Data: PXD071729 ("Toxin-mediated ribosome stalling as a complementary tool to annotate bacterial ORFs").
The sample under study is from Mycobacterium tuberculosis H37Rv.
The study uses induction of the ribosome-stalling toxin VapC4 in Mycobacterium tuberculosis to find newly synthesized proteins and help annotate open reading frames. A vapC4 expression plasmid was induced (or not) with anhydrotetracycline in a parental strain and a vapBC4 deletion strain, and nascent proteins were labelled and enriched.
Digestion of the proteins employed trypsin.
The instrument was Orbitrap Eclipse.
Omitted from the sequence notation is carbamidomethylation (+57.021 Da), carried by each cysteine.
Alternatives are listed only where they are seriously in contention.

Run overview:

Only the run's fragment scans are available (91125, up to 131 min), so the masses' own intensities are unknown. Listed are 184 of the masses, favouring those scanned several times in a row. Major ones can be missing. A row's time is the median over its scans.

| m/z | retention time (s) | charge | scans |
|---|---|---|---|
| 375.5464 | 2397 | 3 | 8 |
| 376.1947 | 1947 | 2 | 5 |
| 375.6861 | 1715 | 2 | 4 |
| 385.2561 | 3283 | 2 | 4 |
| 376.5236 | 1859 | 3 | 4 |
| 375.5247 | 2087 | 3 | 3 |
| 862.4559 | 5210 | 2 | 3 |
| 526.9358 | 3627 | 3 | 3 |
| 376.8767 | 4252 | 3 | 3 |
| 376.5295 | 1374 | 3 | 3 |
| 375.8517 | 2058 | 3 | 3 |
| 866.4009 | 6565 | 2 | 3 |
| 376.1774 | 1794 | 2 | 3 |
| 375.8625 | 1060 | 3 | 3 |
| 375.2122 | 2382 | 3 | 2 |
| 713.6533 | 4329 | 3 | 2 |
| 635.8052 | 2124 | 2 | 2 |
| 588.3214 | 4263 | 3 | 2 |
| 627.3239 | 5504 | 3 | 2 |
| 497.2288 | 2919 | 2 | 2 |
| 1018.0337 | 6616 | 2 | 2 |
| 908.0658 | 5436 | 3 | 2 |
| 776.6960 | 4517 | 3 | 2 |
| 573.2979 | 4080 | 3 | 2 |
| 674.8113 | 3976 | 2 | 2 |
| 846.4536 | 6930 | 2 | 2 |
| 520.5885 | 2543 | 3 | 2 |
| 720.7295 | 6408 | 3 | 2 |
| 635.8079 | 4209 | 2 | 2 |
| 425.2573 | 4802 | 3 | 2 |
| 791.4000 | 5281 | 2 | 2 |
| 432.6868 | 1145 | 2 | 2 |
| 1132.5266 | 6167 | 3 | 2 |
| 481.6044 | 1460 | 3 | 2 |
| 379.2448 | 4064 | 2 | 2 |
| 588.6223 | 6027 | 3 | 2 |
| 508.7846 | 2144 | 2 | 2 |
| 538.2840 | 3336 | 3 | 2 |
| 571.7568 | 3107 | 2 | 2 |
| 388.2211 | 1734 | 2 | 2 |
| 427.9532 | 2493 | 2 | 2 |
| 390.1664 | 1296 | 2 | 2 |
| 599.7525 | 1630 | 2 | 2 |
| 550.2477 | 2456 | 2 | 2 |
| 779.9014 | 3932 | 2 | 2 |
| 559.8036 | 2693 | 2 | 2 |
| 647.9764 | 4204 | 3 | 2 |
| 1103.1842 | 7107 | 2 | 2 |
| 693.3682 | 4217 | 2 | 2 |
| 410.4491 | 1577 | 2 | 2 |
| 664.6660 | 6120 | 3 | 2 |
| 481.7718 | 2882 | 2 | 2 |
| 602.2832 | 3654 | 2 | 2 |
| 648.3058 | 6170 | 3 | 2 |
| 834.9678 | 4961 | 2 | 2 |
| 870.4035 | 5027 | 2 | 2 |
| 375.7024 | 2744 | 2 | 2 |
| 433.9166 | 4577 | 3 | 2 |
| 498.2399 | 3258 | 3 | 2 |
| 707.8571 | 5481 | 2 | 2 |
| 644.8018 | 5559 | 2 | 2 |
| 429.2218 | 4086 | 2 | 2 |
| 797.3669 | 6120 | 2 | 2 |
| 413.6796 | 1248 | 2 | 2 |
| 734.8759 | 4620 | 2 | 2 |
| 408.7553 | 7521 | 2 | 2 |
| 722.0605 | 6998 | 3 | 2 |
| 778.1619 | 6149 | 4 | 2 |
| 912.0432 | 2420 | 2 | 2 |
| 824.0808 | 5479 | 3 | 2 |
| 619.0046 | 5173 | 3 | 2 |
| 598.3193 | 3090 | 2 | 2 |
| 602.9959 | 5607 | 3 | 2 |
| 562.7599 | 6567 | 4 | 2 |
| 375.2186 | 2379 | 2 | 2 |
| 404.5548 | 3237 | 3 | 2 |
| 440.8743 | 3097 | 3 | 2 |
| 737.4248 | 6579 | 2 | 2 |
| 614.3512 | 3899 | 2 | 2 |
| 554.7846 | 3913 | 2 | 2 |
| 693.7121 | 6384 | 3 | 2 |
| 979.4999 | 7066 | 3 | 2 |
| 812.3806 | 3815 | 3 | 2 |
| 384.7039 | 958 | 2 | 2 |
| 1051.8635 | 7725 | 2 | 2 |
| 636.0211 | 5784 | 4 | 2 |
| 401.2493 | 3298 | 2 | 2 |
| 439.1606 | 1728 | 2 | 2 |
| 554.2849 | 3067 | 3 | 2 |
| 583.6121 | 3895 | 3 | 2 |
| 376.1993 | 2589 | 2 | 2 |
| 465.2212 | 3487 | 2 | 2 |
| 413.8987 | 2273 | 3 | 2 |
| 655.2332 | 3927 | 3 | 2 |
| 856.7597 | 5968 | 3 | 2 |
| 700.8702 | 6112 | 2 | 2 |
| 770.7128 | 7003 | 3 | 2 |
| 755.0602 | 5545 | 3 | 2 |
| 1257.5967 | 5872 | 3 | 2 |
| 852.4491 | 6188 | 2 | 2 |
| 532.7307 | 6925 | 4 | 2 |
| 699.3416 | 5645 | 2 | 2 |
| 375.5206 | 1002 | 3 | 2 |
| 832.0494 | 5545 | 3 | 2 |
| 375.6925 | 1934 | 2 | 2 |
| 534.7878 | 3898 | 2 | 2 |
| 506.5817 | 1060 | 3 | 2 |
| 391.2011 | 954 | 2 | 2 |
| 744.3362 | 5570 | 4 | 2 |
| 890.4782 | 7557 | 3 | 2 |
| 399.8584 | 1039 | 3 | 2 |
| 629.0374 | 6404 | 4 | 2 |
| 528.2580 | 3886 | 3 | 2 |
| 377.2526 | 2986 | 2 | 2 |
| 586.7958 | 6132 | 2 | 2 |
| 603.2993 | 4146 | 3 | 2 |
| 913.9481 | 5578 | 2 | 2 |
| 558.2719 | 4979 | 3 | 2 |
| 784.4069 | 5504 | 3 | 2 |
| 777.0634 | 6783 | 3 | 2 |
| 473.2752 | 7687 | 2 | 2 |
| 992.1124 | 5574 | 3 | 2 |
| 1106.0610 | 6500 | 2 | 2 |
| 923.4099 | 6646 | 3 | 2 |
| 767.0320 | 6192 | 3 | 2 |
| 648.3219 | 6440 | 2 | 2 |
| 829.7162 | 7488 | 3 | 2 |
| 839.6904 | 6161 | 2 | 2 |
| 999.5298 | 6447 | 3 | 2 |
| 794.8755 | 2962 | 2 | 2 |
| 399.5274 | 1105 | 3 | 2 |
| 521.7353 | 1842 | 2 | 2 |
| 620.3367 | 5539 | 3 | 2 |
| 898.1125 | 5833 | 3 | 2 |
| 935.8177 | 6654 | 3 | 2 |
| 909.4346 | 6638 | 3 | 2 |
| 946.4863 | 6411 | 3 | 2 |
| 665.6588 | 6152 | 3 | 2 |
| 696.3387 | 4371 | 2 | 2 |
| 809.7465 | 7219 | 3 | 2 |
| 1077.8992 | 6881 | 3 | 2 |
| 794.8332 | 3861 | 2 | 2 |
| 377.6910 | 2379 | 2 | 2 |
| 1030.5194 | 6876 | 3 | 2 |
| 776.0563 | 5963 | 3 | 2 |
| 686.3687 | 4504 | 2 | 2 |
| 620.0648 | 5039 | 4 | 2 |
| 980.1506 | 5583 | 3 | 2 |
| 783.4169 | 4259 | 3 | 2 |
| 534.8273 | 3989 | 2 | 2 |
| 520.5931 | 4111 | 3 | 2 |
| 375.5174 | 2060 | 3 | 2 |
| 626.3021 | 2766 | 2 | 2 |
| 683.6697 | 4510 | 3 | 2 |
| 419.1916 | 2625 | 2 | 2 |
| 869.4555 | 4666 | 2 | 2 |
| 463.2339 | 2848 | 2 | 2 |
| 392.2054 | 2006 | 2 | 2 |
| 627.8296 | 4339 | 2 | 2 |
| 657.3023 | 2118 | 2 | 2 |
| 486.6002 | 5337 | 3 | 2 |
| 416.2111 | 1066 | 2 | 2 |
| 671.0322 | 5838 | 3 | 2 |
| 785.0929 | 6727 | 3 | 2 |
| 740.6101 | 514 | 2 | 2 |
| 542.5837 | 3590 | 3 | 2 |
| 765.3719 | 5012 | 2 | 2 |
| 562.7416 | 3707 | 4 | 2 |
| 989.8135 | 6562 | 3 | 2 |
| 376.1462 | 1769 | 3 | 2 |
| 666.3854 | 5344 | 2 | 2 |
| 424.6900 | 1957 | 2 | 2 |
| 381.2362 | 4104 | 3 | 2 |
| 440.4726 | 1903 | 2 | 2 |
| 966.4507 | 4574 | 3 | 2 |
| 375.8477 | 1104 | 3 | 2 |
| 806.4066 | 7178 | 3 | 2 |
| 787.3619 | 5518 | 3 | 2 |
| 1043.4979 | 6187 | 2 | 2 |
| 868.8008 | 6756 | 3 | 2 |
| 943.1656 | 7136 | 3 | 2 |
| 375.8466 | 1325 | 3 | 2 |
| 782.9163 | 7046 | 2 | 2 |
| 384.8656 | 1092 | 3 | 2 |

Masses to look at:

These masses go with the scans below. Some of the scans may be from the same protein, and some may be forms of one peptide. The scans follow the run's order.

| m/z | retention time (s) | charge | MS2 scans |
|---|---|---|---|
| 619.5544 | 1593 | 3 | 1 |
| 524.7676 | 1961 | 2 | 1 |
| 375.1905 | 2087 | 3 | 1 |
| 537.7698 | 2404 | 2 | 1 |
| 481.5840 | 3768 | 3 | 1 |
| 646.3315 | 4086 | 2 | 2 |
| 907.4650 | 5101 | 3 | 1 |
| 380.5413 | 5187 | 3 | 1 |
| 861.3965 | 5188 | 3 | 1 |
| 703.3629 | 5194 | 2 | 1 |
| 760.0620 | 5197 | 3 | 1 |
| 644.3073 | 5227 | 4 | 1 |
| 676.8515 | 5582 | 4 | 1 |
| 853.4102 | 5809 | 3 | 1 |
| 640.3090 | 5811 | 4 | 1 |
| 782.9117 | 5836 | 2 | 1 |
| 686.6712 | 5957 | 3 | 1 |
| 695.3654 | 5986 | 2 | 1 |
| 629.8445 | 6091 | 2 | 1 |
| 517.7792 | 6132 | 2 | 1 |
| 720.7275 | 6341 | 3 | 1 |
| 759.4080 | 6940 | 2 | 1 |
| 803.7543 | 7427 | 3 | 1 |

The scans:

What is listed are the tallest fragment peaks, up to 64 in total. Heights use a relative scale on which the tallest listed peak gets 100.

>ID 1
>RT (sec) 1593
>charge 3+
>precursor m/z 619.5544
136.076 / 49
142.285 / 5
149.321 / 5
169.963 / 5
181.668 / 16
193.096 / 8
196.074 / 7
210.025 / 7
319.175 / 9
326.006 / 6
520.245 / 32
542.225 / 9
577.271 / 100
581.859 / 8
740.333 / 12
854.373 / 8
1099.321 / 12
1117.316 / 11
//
What each peak is: none made
Match: unassigned

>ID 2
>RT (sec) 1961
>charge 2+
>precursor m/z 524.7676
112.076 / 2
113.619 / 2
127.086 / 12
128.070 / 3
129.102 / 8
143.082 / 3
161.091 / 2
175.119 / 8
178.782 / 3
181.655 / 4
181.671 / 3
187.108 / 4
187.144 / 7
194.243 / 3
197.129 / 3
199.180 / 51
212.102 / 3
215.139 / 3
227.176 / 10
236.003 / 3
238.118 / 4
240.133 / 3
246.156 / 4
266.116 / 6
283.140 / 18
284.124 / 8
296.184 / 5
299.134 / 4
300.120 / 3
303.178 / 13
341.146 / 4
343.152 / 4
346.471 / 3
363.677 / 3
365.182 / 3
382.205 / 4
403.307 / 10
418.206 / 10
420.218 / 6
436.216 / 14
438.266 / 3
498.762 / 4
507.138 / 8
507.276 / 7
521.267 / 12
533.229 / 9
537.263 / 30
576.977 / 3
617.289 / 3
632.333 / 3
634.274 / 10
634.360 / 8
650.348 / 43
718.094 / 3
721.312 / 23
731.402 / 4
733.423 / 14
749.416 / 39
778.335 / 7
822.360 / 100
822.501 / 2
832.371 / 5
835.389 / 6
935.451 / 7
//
What each peak is:
y1 175.12
a2 199.18
b2 227.18
y3 303.18
y4 418.21
y5 533.23
y6 634.27
y7 721.31
y8 822.36
y9 935.45
Match: LITSTDDAGR (confidence 0.99)

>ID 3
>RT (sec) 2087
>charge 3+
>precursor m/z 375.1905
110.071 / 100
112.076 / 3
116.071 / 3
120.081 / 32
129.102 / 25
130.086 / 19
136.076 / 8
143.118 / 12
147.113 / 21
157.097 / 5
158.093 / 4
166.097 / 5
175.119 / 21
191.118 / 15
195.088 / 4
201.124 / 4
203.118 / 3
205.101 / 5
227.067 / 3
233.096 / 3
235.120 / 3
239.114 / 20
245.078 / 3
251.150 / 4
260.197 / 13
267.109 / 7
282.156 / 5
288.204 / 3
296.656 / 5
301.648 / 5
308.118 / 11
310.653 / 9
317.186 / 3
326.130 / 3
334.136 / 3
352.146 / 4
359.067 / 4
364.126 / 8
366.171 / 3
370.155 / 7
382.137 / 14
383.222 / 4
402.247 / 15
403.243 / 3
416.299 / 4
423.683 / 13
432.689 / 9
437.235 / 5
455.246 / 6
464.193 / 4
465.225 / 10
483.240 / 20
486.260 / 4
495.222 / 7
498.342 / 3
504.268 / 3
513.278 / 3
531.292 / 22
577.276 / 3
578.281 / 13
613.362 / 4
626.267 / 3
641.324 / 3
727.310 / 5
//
What each peak is:
imm H 110.07
y1-18 129.10
y1-17 130.09
y1 147.11
internal TM-28 205.10
internal ED-18 227.07
internal TM 233.10
b2 239.11
internal ED 245.08
internal LH 251.15
y2 260.20
internal HE 267.11
b5-18^2 301.65
b5^2 310.65
b3-18 352.15
internal HED-18 364.13
b6-18^2 366.17
b3 370.16
internal HED 382.14
b7-18^2 423.68
b7^2 432.69
a4 455.25
b4-18 465.23
b4 483.24
y4-18 486.26
internal LHED 495.22
y4 504.27
y5 641.32
Match: HTMLHEDLK (confidence 0.99)

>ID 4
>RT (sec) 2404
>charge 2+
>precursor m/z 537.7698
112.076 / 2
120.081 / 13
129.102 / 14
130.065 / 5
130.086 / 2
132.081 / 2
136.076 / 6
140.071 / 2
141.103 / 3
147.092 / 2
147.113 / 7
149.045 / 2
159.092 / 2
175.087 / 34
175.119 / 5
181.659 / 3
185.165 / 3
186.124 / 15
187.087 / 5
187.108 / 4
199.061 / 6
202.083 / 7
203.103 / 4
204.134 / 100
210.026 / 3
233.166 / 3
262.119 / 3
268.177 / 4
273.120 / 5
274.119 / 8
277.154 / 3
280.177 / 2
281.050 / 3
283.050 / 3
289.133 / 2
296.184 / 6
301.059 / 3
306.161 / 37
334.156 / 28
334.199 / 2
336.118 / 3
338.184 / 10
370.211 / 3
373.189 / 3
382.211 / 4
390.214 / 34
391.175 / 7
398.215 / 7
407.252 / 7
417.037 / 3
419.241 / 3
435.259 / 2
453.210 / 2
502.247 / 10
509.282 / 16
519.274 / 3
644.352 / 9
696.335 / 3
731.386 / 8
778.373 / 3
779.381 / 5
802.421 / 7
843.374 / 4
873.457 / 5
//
What each peak is:
imm F 120.08
y1 175.12
b2 202.08
b3 273.12
y3 419.24
y5 644.35
y6 731.39
y7 802.42
y8 873.46
Match: SNAASPQPFR (confidence 0.90)

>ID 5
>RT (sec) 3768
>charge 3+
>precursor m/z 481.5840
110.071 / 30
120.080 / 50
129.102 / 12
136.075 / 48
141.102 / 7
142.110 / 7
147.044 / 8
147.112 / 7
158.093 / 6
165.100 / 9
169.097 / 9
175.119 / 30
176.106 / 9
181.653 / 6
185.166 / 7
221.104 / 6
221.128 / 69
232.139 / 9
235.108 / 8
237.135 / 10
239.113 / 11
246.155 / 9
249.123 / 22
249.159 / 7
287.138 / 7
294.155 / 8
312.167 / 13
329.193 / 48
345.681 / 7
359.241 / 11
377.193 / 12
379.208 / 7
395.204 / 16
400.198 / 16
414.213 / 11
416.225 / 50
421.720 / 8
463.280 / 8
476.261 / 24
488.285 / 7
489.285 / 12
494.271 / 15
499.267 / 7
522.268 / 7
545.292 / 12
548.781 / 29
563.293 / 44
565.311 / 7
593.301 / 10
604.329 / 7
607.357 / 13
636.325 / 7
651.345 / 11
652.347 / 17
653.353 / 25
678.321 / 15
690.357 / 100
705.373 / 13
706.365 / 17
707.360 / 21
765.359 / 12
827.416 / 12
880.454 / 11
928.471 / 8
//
What each peak is:
imm H 110.07
imm F 120.08
a2 129.10
y1-17 158.09
y3^2 165.10
y1 175.12
internal HT-18 221.10
y2 232.14
internal FS 235.11
internal VH 237.14
internal HT 239.11
b3 294.16
y3-17 312.17
y3 329.19
b4-18 377.19
b4 395.20
y4 416.23
b5-18 476.26
b5 494.27
y5 563.29
b6 607.36
y6 678.32
y7 765.36
b9 880.45
Match: GVHTVIASDFSPGR (confidence 0.99)
Looks chimeric with: TFVPATHPAFAER [z=3] - b2 249.12, y4 522.27, y5 593.30, y6 690.36, y7 827.42

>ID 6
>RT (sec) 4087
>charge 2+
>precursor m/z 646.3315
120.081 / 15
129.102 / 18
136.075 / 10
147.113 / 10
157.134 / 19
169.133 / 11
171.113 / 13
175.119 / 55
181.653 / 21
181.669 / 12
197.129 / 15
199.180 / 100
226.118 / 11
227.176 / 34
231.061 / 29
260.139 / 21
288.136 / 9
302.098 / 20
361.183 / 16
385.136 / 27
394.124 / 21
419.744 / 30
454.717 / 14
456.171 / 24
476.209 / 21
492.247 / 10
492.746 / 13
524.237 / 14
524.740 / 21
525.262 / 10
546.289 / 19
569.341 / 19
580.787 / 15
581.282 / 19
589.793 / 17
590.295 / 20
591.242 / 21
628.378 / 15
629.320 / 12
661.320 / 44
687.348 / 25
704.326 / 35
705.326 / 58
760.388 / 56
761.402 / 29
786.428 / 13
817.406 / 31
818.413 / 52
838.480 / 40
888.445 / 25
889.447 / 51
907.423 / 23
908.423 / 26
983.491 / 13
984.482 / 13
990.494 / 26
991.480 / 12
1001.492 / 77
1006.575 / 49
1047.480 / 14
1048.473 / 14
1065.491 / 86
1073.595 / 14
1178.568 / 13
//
What each peak is:
y1 175.12
a2 199.18
b2 227.18
y9-18^2 524.24
y9-17^2 524.74
y4 546.29
y10-18^2 580.79
y10-17^2 581.28
y10^2 589.79
y10^2 13C 590.30
y5 661.32
y6 760.39
y7 907.42
y7 13C 908.42
y9-64 1001.49
y9-18 1047.48
y9-17 1048.47
y9 1065.49
y10 1178.57
Match: ILGTM(+15.99)VDELER (confidence 0.99)

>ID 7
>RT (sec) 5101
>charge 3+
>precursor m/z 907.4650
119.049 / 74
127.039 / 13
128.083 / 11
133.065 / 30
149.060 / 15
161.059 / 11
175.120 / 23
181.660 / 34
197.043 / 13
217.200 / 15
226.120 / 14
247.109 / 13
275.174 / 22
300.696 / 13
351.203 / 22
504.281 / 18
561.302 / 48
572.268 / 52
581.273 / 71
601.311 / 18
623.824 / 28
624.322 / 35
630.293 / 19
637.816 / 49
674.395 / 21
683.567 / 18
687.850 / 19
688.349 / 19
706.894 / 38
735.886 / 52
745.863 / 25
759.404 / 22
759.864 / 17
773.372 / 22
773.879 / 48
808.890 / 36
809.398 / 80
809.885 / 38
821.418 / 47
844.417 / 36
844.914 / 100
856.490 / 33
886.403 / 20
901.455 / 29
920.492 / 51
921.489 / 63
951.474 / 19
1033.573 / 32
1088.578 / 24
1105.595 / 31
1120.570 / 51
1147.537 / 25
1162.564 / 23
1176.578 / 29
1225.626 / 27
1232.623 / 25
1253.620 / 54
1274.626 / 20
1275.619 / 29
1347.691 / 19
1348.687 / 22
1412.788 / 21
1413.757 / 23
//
What each peak is:
y3 275.17
y6 504.28
y7 561.30
b12-18^2 572.27
b12^2 581.27
b5 601.31
b13^2 637.82
y8 674.40
b7 759.40
b16^2 773.37
b17^2 808.89
y9 821.42
b18^2 844.42
y10-64 856.49
precursor-18^3 901.46
y10 920.49
y11 1033.57
y25-17^2 1120.57
b13 1274.63
b13 13C 1275.62
y15 1347.69
y15 13C 1348.69
Match: INHVHTGGNSSGIVDGAALVM(+15.99)IGSAAAGK (confidence 0.99)

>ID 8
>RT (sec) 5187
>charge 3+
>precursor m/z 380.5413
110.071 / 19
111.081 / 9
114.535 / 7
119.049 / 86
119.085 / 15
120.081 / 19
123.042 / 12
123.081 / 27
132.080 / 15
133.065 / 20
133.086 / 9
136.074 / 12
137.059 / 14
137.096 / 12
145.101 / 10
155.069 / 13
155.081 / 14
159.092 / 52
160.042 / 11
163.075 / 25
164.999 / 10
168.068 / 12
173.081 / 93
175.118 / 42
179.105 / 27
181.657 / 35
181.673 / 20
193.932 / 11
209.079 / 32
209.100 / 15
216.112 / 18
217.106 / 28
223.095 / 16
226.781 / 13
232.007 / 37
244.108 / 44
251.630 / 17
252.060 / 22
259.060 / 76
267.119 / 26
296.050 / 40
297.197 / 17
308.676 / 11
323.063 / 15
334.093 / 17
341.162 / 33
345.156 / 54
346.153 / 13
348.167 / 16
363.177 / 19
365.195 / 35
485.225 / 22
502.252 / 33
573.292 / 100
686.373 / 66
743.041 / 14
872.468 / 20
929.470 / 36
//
What each peak is:
imm H 110.07
imm W 159.09
y1 175.12
y3^2 251.63
internal PGW 341.16
y2-17 348.17
y2 365.20
y3-17 485.23
y3 502.25
y4 573.29
y5 686.37
y6 872.47
y7 929.47
Match: LPGWIAHW(+3.99)R (confidence 0.90)

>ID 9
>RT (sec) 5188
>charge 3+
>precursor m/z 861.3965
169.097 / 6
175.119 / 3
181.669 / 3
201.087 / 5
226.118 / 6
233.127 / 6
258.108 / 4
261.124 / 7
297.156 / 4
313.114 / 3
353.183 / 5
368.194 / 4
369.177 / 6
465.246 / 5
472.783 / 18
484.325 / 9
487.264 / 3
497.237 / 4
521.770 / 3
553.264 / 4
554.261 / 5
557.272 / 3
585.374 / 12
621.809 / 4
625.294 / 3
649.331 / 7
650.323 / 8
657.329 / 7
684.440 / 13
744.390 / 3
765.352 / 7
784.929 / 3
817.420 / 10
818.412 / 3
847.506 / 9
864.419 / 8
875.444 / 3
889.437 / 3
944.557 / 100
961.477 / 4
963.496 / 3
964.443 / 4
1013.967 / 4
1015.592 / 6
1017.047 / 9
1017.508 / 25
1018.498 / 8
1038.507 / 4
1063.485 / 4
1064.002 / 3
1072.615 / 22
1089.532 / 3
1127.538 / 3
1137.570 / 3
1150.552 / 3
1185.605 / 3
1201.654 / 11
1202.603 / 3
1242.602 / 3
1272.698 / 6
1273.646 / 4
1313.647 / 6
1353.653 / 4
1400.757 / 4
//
What each peak is:
y1 175.12
b3-17 313.11
y5 487.26
b5 557.27
y6 650.32
y7 765.35
y8 864.42
y9 963.50
Match: SNQQVVFGHEFCGEVVDYGPGTR (confidence 0.90)
Looks chimeric with: AGIQSEVYMGNLDAVR [z=2] - y8 875.44, y9 1038.51, y10 1137.57, y12 1353.65

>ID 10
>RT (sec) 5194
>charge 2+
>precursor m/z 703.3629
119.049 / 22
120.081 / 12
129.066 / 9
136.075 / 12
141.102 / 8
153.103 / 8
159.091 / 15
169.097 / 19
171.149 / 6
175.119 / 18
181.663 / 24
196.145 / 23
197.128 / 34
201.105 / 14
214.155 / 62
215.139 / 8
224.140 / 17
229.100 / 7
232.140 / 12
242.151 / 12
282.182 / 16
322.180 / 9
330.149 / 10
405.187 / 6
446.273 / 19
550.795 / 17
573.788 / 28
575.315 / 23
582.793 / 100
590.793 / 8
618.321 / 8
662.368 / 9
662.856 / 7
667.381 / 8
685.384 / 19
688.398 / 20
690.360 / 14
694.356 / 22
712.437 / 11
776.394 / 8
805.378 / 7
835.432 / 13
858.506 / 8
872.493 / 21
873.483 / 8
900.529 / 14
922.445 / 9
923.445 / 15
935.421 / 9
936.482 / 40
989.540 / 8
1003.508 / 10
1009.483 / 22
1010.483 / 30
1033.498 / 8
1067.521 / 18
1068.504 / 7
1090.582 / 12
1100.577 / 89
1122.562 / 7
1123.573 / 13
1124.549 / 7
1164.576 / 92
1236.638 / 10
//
What each peak is:
y1 175.12
internal TI-18 197.13
internal PM-28 201.11
a2 214.16
internal TI 215.14
b2-18 224.14
internal PM 229.10
y2 232.14
b2 242.15
b3-17 322.18
internal PMT 330.15
y4 446.27
y10-64^2 550.80
y10-18^2 573.79
y5 575.32
y10^2 582.79
y6 688.40
precursor-18^2 694.36
y7 835.43
y8 936.48
y9 1067.52
y10-64 1100.58
y10 1164.58
Match: QLPMTM(+15.99)LETIGR (confidence 0.99)

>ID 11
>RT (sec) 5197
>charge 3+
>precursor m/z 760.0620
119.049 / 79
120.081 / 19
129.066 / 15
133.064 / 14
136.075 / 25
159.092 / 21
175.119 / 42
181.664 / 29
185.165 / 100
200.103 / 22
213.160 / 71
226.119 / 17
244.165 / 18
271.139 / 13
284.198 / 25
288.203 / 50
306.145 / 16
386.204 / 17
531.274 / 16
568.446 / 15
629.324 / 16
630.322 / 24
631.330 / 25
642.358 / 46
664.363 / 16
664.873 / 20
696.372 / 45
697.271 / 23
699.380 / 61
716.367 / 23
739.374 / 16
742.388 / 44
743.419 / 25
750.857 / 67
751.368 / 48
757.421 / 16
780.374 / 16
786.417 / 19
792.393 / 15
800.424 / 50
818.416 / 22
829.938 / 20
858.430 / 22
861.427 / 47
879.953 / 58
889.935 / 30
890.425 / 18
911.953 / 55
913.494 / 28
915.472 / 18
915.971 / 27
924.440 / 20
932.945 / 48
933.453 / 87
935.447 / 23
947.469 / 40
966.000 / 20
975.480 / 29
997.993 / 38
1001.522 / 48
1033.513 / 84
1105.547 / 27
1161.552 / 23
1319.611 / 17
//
What each peak is:
y1 175.12
a2 185.17
b2 213.16
b3 284.20
y6 642.36
y7 699.38
y8 800.42
y17^2 861.43
y18-64^2 879.95
y18^2 911.95
y19-64^2 915.47
y19-64^2 13C 915.97
y19^2 947.47
y20-64^2 966.00
y20^2 997.99
y21^2 1033.51
b12 1105.55
Match: IVATATSGADPVIM(+15.99)LTGPTPATR, carrying a sodium ion in place of a proton (+21.982 Da) at an undetermined site (confidence 0.90)

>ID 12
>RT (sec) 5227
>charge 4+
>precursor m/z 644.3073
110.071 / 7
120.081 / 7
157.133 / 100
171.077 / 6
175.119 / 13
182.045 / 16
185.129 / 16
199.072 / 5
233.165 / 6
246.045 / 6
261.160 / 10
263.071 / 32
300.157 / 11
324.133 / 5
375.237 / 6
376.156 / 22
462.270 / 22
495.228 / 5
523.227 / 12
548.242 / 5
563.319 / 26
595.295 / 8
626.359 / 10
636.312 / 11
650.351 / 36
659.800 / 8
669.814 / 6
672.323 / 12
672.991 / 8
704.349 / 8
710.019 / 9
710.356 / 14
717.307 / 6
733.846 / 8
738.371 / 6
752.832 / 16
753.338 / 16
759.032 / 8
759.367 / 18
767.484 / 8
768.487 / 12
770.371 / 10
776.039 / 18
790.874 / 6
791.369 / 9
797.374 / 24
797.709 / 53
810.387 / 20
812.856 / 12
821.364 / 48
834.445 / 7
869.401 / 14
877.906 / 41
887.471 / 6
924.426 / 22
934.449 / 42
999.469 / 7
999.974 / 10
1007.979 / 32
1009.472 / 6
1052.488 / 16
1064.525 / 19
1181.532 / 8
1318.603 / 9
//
What each peak is:
imm H 110.07
imm F 120.08
a2 157.13
y1 175.12
b2 185.13
internal LF-28 233.17
internal LF 261.16
internal DM(+15.99) 263.07
b3 300.16
internal HAD 324.13
y3 375.24
internal LDM(+15.99) 376.16
y4 462.27
internal DM(+15.99)LF 523.23
y5 563.32
y6 650.35
y11^2 659.80
y17^3 672.32
y18^3 710.02
y18^3 13C 710.36
y12^2 717.31
y13^2 752.83
y13^2 13C 753.34
y19^3 759.03
y19^3 13C 759.37
y20^3 797.37
y20^3 13C 797.71
y7 810.39
y14-17^2 812.86
y14^2 821.36
y15-17^2 869.40
y15^2 877.91
y8 924.43
y16^2 934.45
y17-17^2 999.47
y17-17^2 13C 999.97
y17^2 1007.98
y9 1052.49
y18^2 1064.53
y10 1181.53
y11 1318.60
Match: ALDM(+15.99)LFILHADHEQNCSTSTVR (confidence 0.99)

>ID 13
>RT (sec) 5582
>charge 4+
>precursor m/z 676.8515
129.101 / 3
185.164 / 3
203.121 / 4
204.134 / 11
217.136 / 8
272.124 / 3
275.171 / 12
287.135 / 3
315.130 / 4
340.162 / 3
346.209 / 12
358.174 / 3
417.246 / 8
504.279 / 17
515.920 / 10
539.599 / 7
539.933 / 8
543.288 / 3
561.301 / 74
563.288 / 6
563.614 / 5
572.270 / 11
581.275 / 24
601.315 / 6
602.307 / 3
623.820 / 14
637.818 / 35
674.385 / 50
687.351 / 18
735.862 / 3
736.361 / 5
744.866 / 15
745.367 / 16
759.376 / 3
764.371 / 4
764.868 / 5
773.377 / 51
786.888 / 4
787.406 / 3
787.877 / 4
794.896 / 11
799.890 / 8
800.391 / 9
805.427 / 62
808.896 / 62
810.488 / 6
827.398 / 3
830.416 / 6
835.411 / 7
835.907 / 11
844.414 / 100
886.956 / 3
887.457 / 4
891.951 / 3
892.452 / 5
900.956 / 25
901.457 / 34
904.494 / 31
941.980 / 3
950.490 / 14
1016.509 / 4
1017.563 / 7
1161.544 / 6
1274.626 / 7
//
Against scan 7, this peptide measures about 16.00 Da lighter. The peaks in common include scan 7's b13^2, b16^2, b17^2, b18^2, y3, y6, y7 and y8. Shifted by that mass: scan 7's y9 to 805.43, y10 to 904.49.
What each peak is:
y1-18 129.10
y2 204.13
internal VDG 272.12
y3 275.17
internal GSAA 287.14
internal DGAA 315.13
y4 346.21
y5 417.25
y6 504.28
b16^3 515.92
b17^3 539.60
b17^3 13C 539.93
y7-18 543.29
y7 561.30
b12-18^2 572.27
b12^2 581.28
b13^2 637.82
y8 674.39
b14^2 687.35
b15-18^2 735.86
b15-18^2 13C 736.36
b15^2 744.87
b15^2 13C 745.37
b16-18^2 764.37
b16-17^2 764.87
b16^2 773.38
b17-18^2 799.89
b17-18^2 13C 800.39
y9 805.43
b17^2 808.90
b18-18^2 835.41
b18-17^2 835.91
b18^2 844.41
b19-18^2 891.95
b19-18^2 13C 892.45
b19^2 900.96
b19^2 13C 901.46
y10 904.49
b20-17^2 941.98
b20^2 950.49
b12 1161.54
b13 1274.63
Match: INHVHTGGNSSGIVDGAALVMIGSAAAGK (confidence 0.99)

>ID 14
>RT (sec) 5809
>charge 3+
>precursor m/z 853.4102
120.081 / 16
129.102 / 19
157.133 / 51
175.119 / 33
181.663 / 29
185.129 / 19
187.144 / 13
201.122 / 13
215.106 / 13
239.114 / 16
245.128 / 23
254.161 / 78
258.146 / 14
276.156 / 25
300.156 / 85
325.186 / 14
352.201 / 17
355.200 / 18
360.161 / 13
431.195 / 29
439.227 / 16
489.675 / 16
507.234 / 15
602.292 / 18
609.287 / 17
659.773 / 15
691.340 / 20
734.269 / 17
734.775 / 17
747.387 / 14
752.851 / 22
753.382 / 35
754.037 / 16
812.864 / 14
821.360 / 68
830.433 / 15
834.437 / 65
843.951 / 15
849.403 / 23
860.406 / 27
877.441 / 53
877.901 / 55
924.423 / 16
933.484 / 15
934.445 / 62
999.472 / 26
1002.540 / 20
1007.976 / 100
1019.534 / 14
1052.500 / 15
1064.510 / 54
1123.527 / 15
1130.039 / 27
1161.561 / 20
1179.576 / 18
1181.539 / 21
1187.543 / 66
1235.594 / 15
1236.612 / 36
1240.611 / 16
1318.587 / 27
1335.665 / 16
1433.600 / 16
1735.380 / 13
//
Relative to scan 12, the neutral mass is about 15.99 Da lighter. The peaks in common include that scan's y9, y10, y11, y14^2, y15^2, y16^2, y17^2 and y18^2.
What each peak is:
imm F 120.08
a2 157.13
y1 175.12
b2 185.13
internal TV 201.12
b3 300.16
internal LDM 360.16
b4 431.20
b6 691.34
y14^2 821.36
y15^2 877.90
y8 924.42
y16^2 934.45
y17-17^2 999.47
y17^2 1007.98
y9 1052.50
y18^2 1064.51
y19^2 1130.04
y10 1181.54
y20^2 1187.54
y21-17^2 1235.59
y11 1318.59
y12 1433.60
Match: ALDMLFILHADHEQNCSTSTVR (confidence 0.99)

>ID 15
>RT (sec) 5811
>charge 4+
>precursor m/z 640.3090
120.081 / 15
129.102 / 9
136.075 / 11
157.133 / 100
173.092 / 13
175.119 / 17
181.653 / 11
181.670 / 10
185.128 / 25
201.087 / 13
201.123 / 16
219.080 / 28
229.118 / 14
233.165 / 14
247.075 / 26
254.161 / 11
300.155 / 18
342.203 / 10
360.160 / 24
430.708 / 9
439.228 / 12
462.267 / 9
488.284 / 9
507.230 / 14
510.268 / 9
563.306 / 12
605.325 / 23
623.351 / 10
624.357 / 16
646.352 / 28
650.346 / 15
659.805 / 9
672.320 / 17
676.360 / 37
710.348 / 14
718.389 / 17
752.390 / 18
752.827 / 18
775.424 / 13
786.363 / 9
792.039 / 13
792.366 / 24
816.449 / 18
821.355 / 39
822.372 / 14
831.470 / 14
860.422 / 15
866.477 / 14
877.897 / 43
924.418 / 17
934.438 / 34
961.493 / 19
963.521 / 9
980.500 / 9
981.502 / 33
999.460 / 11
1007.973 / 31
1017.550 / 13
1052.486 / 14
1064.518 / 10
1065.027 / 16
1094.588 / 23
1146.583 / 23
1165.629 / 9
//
Same neutral mass as scan 14, at another charge and at about the same time. The peaks in common include that scan's y1, y8, y9, y14^2, y15^2, y16^2, y17^2 and y18^2.
What each peak is:
imm F 120.08
a2 157.13
y1 175.12
b2 185.13
internal TV 201.12
internal DM-28 219.08
internal LD 229.12
internal DM 247.08
b3 300.16
internal LDM 360.16
y4 462.27
internal DMLF 507.23
y6 650.35
y17^3 672.32
y13^2 752.83
y20^3 792.04
y7-18 792.37
y14^2 821.36
y15^2 877.90
y8 924.42
y16^2 934.44
y17-17^2 999.46
y17^2 1007.97
y9 1052.49
y18^2 1064.52
y18^2 13C 1065.03
Match: ALDMLFILHADHEQNCSTSTVR (confidence 0.99)
Looks chimeric with: FREITALEGEVATLSER [z=3] - y5 605.33, y6 676.36, b6 718.39, b7 831.47, y9 961.49, b10 1146.58

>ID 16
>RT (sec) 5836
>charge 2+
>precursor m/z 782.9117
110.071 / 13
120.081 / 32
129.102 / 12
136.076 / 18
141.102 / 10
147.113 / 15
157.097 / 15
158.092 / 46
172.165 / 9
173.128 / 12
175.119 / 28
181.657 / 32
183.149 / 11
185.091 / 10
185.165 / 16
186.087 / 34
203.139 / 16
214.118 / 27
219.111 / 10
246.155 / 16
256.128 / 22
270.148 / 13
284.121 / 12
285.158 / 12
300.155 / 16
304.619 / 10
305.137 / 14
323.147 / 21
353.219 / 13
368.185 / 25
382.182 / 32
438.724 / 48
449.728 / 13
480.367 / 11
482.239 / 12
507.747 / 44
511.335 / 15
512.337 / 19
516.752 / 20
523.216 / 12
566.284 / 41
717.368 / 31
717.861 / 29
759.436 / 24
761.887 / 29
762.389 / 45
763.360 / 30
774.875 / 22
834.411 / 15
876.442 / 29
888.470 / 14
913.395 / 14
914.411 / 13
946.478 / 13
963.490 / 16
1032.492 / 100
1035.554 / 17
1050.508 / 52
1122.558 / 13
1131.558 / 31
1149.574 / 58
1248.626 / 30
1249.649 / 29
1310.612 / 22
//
What each peak is:
imm H 110.07
a2 158.09
b2 186.09
y2 203.14
internal VN 214.12
internal VNA 285.16
y3-17 300.16
b3-18 305.14
b3 323.15
b7^2 382.18
b8^2 438.72
b9^2 482.24
b10-18^2 516.75
b11-18^2 566.28
b14^2 717.37
b7 763.36
b8 876.44
b10-18 1032.49
b10 1050.51
b11-18 1131.56
b11 1149.57
b12 1248.63
Match: NAHPM(+15.99)PVLSSVVNAL (confidence 0.99)

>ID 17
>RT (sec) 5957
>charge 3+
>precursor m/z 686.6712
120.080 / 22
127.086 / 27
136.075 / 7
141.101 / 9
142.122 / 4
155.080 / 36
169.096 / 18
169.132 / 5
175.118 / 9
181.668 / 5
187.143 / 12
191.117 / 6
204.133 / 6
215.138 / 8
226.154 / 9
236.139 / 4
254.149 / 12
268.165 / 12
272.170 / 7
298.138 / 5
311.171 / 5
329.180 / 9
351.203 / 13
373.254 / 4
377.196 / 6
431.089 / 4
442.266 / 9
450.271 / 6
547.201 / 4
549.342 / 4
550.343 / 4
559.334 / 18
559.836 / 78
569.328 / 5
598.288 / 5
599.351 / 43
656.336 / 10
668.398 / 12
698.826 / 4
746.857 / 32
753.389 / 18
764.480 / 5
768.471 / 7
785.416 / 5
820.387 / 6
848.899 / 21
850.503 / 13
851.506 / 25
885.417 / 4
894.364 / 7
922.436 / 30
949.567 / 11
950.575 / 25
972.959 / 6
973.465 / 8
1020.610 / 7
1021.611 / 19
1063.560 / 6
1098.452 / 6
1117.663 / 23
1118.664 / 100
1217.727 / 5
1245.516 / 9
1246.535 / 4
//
What each peak is:
imm F 120.08
imm Y 136.08
y1 175.12
a2 187.14
b2 215.14
y3 373.25
y5 599.35
y13^2 746.86
y7 785.42
y14^2 820.39
y15^2 848.90
b8 885.42
y16^2 922.44
y17^2 972.96
y17^2 13C 973.47
Match: LTFGFPAEPYQADPEVVR and a sodium ion in place of a proton (+21.982 Da), position not fixed by the fragments (confidence 0.90)

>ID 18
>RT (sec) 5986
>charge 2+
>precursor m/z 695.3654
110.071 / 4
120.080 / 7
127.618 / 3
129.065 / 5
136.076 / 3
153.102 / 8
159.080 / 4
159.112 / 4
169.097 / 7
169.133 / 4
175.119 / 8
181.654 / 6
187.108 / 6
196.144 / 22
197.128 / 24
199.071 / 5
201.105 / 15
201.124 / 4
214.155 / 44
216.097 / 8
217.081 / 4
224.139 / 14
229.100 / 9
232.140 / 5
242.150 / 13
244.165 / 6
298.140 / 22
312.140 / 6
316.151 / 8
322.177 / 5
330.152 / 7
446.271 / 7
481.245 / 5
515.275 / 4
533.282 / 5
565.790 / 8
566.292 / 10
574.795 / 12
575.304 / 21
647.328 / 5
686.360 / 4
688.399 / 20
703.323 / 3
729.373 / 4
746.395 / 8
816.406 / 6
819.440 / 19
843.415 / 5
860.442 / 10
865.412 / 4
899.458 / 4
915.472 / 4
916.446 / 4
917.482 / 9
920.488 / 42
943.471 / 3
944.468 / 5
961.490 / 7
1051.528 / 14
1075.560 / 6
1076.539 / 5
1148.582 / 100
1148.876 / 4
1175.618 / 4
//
Compared with scan 10, the neutral mass is about 15.99 Da lighter. The peaks in common include that scan's b2, y1, y2, y4 and y6. Moved by the same mass, divided by the ion's charge: scan 10's y7 to 819.44, y8 to 920.49, y9 to 1051.53, y10 to 1148.58, y10^2 to 574.80.
What each peak is:
y1 175.12
internal PM-28 201.11
a2 214.16
b2-18 224.14
internal PM 229.10
y2 232.14
b2 242.15
b3-17 322.18
y4 446.27
y10-18^2 565.79
y10-18^2 13C 566.29
y10^2 574.80
precursor-18^2 686.36
y6 688.40
y7 819.44
y8 920.49
y9 1051.53
y10 1148.58
Match: QLPMTMLETIGR (confidence 0.99)

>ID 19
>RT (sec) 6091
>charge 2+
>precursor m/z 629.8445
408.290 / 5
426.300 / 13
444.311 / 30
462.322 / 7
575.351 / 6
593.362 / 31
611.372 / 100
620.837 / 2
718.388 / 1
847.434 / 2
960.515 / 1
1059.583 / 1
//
What each peak is:
precursor-18^2 620.84
y6 718.39
y7 847.43
y8 960.52
y9 1059.58
Match: QAVLEMLEGIR (confidence 0.90)

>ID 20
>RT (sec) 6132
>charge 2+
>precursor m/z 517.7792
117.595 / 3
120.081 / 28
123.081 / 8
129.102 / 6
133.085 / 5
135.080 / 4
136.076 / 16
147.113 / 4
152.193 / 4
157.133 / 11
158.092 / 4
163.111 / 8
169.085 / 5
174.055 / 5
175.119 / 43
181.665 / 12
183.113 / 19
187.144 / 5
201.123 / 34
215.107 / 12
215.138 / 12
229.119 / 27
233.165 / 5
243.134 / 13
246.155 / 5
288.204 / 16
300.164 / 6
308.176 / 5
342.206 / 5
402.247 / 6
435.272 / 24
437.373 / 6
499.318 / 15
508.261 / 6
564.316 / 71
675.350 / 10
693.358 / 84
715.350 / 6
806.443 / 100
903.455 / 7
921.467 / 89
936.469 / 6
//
What each peak is:
imm F 120.08
y1-17 158.09
y1 175.12
a2 201.12
internal LE-28 215.14
b2 229.12
internal LE 243.13
y2 288.20
b3 342.21
y3 435.27
y4 564.32
y5-18 675.35
y5 693.36
y6 806.44
y7-18 903.46
y7 921.47
Match: LDLEEFLR (confidence 0.99)

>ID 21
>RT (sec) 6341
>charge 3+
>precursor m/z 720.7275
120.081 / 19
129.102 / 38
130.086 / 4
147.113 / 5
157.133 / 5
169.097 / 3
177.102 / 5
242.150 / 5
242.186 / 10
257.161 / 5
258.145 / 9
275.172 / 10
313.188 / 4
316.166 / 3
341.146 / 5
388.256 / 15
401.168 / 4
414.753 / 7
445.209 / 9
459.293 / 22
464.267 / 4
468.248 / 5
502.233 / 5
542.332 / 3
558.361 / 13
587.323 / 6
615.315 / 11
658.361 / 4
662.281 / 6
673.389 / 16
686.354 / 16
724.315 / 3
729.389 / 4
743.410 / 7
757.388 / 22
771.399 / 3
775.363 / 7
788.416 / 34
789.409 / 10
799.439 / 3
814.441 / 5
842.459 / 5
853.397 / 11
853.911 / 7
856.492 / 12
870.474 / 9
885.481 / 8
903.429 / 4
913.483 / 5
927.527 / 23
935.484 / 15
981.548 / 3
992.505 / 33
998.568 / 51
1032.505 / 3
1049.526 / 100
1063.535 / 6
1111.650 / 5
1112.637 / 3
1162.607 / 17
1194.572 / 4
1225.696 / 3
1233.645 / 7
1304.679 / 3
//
What each peak is:
imm F 120.08
y1-18 129.10
y1-17 130.09
y1 147.11
internal PA 169.10
internal LQ 242.15
b2 242.19
y2-18 257.16
y2-17 258.15
y2 275.17
internal ALQ 313.19
internal PAF 316.17
y3 388.26
internal DDVA 401.17
internal PAFE 445.21
y4 459.29
b9^2 464.27
y8^2 468.25
internal PAFEG 502.23
y5 558.36
internal PAFEGL 615.32
y6 673.39
y15-17^2 729.39
b7 743.41
y7 788.42
b8 856.49
b9 927.53
y8 935.48
b10-17 981.55
y9 992.51
b10 998.57
y10-17 1032.51
y10 1049.53
b11 1111.65
y11 1162.61
b13 1225.70
y12 1233.65
y13 1304.68
Match: LKPAFEGLAALGGFDDVALQK (confidence 0.99)

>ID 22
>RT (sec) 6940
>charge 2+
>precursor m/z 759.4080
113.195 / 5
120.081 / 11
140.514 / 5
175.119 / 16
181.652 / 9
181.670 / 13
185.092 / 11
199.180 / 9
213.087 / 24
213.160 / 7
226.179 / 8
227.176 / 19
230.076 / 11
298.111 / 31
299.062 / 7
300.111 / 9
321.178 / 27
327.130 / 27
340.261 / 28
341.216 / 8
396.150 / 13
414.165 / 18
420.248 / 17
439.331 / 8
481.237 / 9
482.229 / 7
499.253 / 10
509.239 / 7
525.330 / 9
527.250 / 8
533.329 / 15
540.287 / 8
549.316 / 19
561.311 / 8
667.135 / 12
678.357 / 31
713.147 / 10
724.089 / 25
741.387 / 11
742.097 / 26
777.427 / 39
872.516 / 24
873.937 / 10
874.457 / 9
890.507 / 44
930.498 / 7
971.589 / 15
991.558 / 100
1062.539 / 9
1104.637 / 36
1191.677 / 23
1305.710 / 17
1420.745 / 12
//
What each peak is:
imm F 120.08
y1 175.12
a2 185.09
b2 213.09
internal LV 213.16
internal DN 230.08
b3 327.13
b4-18 396.15
b4 414.17
a5 499.25
b5-18 509.24
b5 527.25
y4 549.32
y5 678.36
b7 741.39
y6 777.43
y7-18 872.52
y7 890.51
y8 991.56
y9 1104.64
y10 1191.68
y11 1305.71
y12 1420.75
Match: PDNSLTLVENFLR (confidence 0.90)

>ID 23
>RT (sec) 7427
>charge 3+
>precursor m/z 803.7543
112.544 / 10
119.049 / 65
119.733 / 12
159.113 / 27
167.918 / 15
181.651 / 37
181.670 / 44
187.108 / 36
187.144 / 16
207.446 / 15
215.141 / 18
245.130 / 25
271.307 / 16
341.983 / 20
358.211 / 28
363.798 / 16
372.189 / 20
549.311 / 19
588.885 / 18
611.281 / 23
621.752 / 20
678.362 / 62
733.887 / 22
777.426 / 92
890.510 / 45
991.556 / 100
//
Against scan 22, the neutral mass is about 891.44 Da heavier. Shared peaks include that scan's y4, y5, y6, y7 and y8.
What each peak is:
a2 159.11
b2 187.11
internal LT-28 187.14
internal LT 215.14
internal PF 245.13
internal PFL 358.21
b4 372.19
y4 549.31
y5 678.36
y6 777.43
y7 890.51
y8 991.56
Match: SVGQPFLYPDNSLTLVENFLR (confidence 0.90)

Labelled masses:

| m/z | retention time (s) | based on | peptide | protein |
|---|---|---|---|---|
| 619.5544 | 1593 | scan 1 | unknown | - |
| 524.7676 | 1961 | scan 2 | LITSTDDAGR | Rv2179c |
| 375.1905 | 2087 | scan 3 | HTMLHEDLK | gltA2 |
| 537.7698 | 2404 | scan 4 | SNAASPQPFR | Possible dehydrogenase (O69693) |
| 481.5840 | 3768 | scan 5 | GVHTVIASDFSPGR | Possible dehydrogenase (O69693) |
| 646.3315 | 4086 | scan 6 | ILGTM(+15.99)VDELER | fadA |
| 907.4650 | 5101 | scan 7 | INHVHTGGNSSGIVDGAALVM(+15.99)IGSAAAGK | fadA |
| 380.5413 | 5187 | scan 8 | LPGWIAHW(+3.99)R | gltA2 |
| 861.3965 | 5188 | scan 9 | SNQQVVFGHEFCGEVVDYGPGTR | Possible dehydrogenase (O69693) |
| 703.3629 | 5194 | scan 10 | QLPMTM(+15.99)LETIGR | Conserved protein (P95144) |
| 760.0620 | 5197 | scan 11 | IVATATSGADPVIM(+15.99)LTGPTPATR plus a sodium ion in place of a proton (+21.982 Da), site not determined | fadA |
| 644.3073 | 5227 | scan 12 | ALDM(+15.99)LFILHADHEQNCSTSTVR | gltA2 |
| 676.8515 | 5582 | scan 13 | INHVHTGGNSSGIVDGAALVMIGSAAAGK | fadA |
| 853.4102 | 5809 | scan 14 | ALDMLFILHADHEQNCSTSTVR | gltA2 |
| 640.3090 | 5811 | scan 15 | ALDMLFILHADHEQNCSTSTVR | gltA2 |
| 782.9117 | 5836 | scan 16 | NAHPM(+15.99)PVLSSVVNAL | gltA2 |
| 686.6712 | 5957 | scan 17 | LTFGFPAEPYQADPEVVR, carrying a sodium ion in place of a proton (+21.982 Da) at an undetermined site | gltA2 |
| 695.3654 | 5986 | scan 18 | QLPMTMLETIGR | Conserved protein (P95144) |
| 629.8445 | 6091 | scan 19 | QAVLEMLEGIR | gltA2 |
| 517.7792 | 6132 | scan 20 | LDLEEFLR | Rv2179c |
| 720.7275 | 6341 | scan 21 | LKPAFEGLAALGGFDDVALQK | fadA |
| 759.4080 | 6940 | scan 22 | PDNSLTLVENFLR | gltA2 |
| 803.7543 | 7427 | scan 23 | SVGQPFLYPDNSLTLVENFLR | gltA2 |

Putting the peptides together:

- Scans 2 and 20: 2 peptides of 3'-5' exoribonuclease Rv2179c (Rv2179c, P9WJ73). These scans cover residues 71-78 and 155-164 of its 168 residues.
- Scans 3, 8, 12, 14, 15, 16, 17, 19, 22 and 23: 8 peptides of Citrate synthase 1 (gltA2, P9WPD5). These scans cover residues 113-121, 130-144, 182-242, 272-282 and 392-400 of its 431 residues.
- Scans 4, 5 and 9: 3 peptides of Possible dehydrogenase (Rv3726, O69693). These scans cover residues 64-86, 188-201 and 386-395 of its 397 residues.
- Scans 6, 7, 11, 13 and 21: 4 peptides of Putative acyltransferase Rv0859 (fadA, O53871). These scans cover residues 221-241, 248-276, 286-308 and 368-378 of its 403 residues.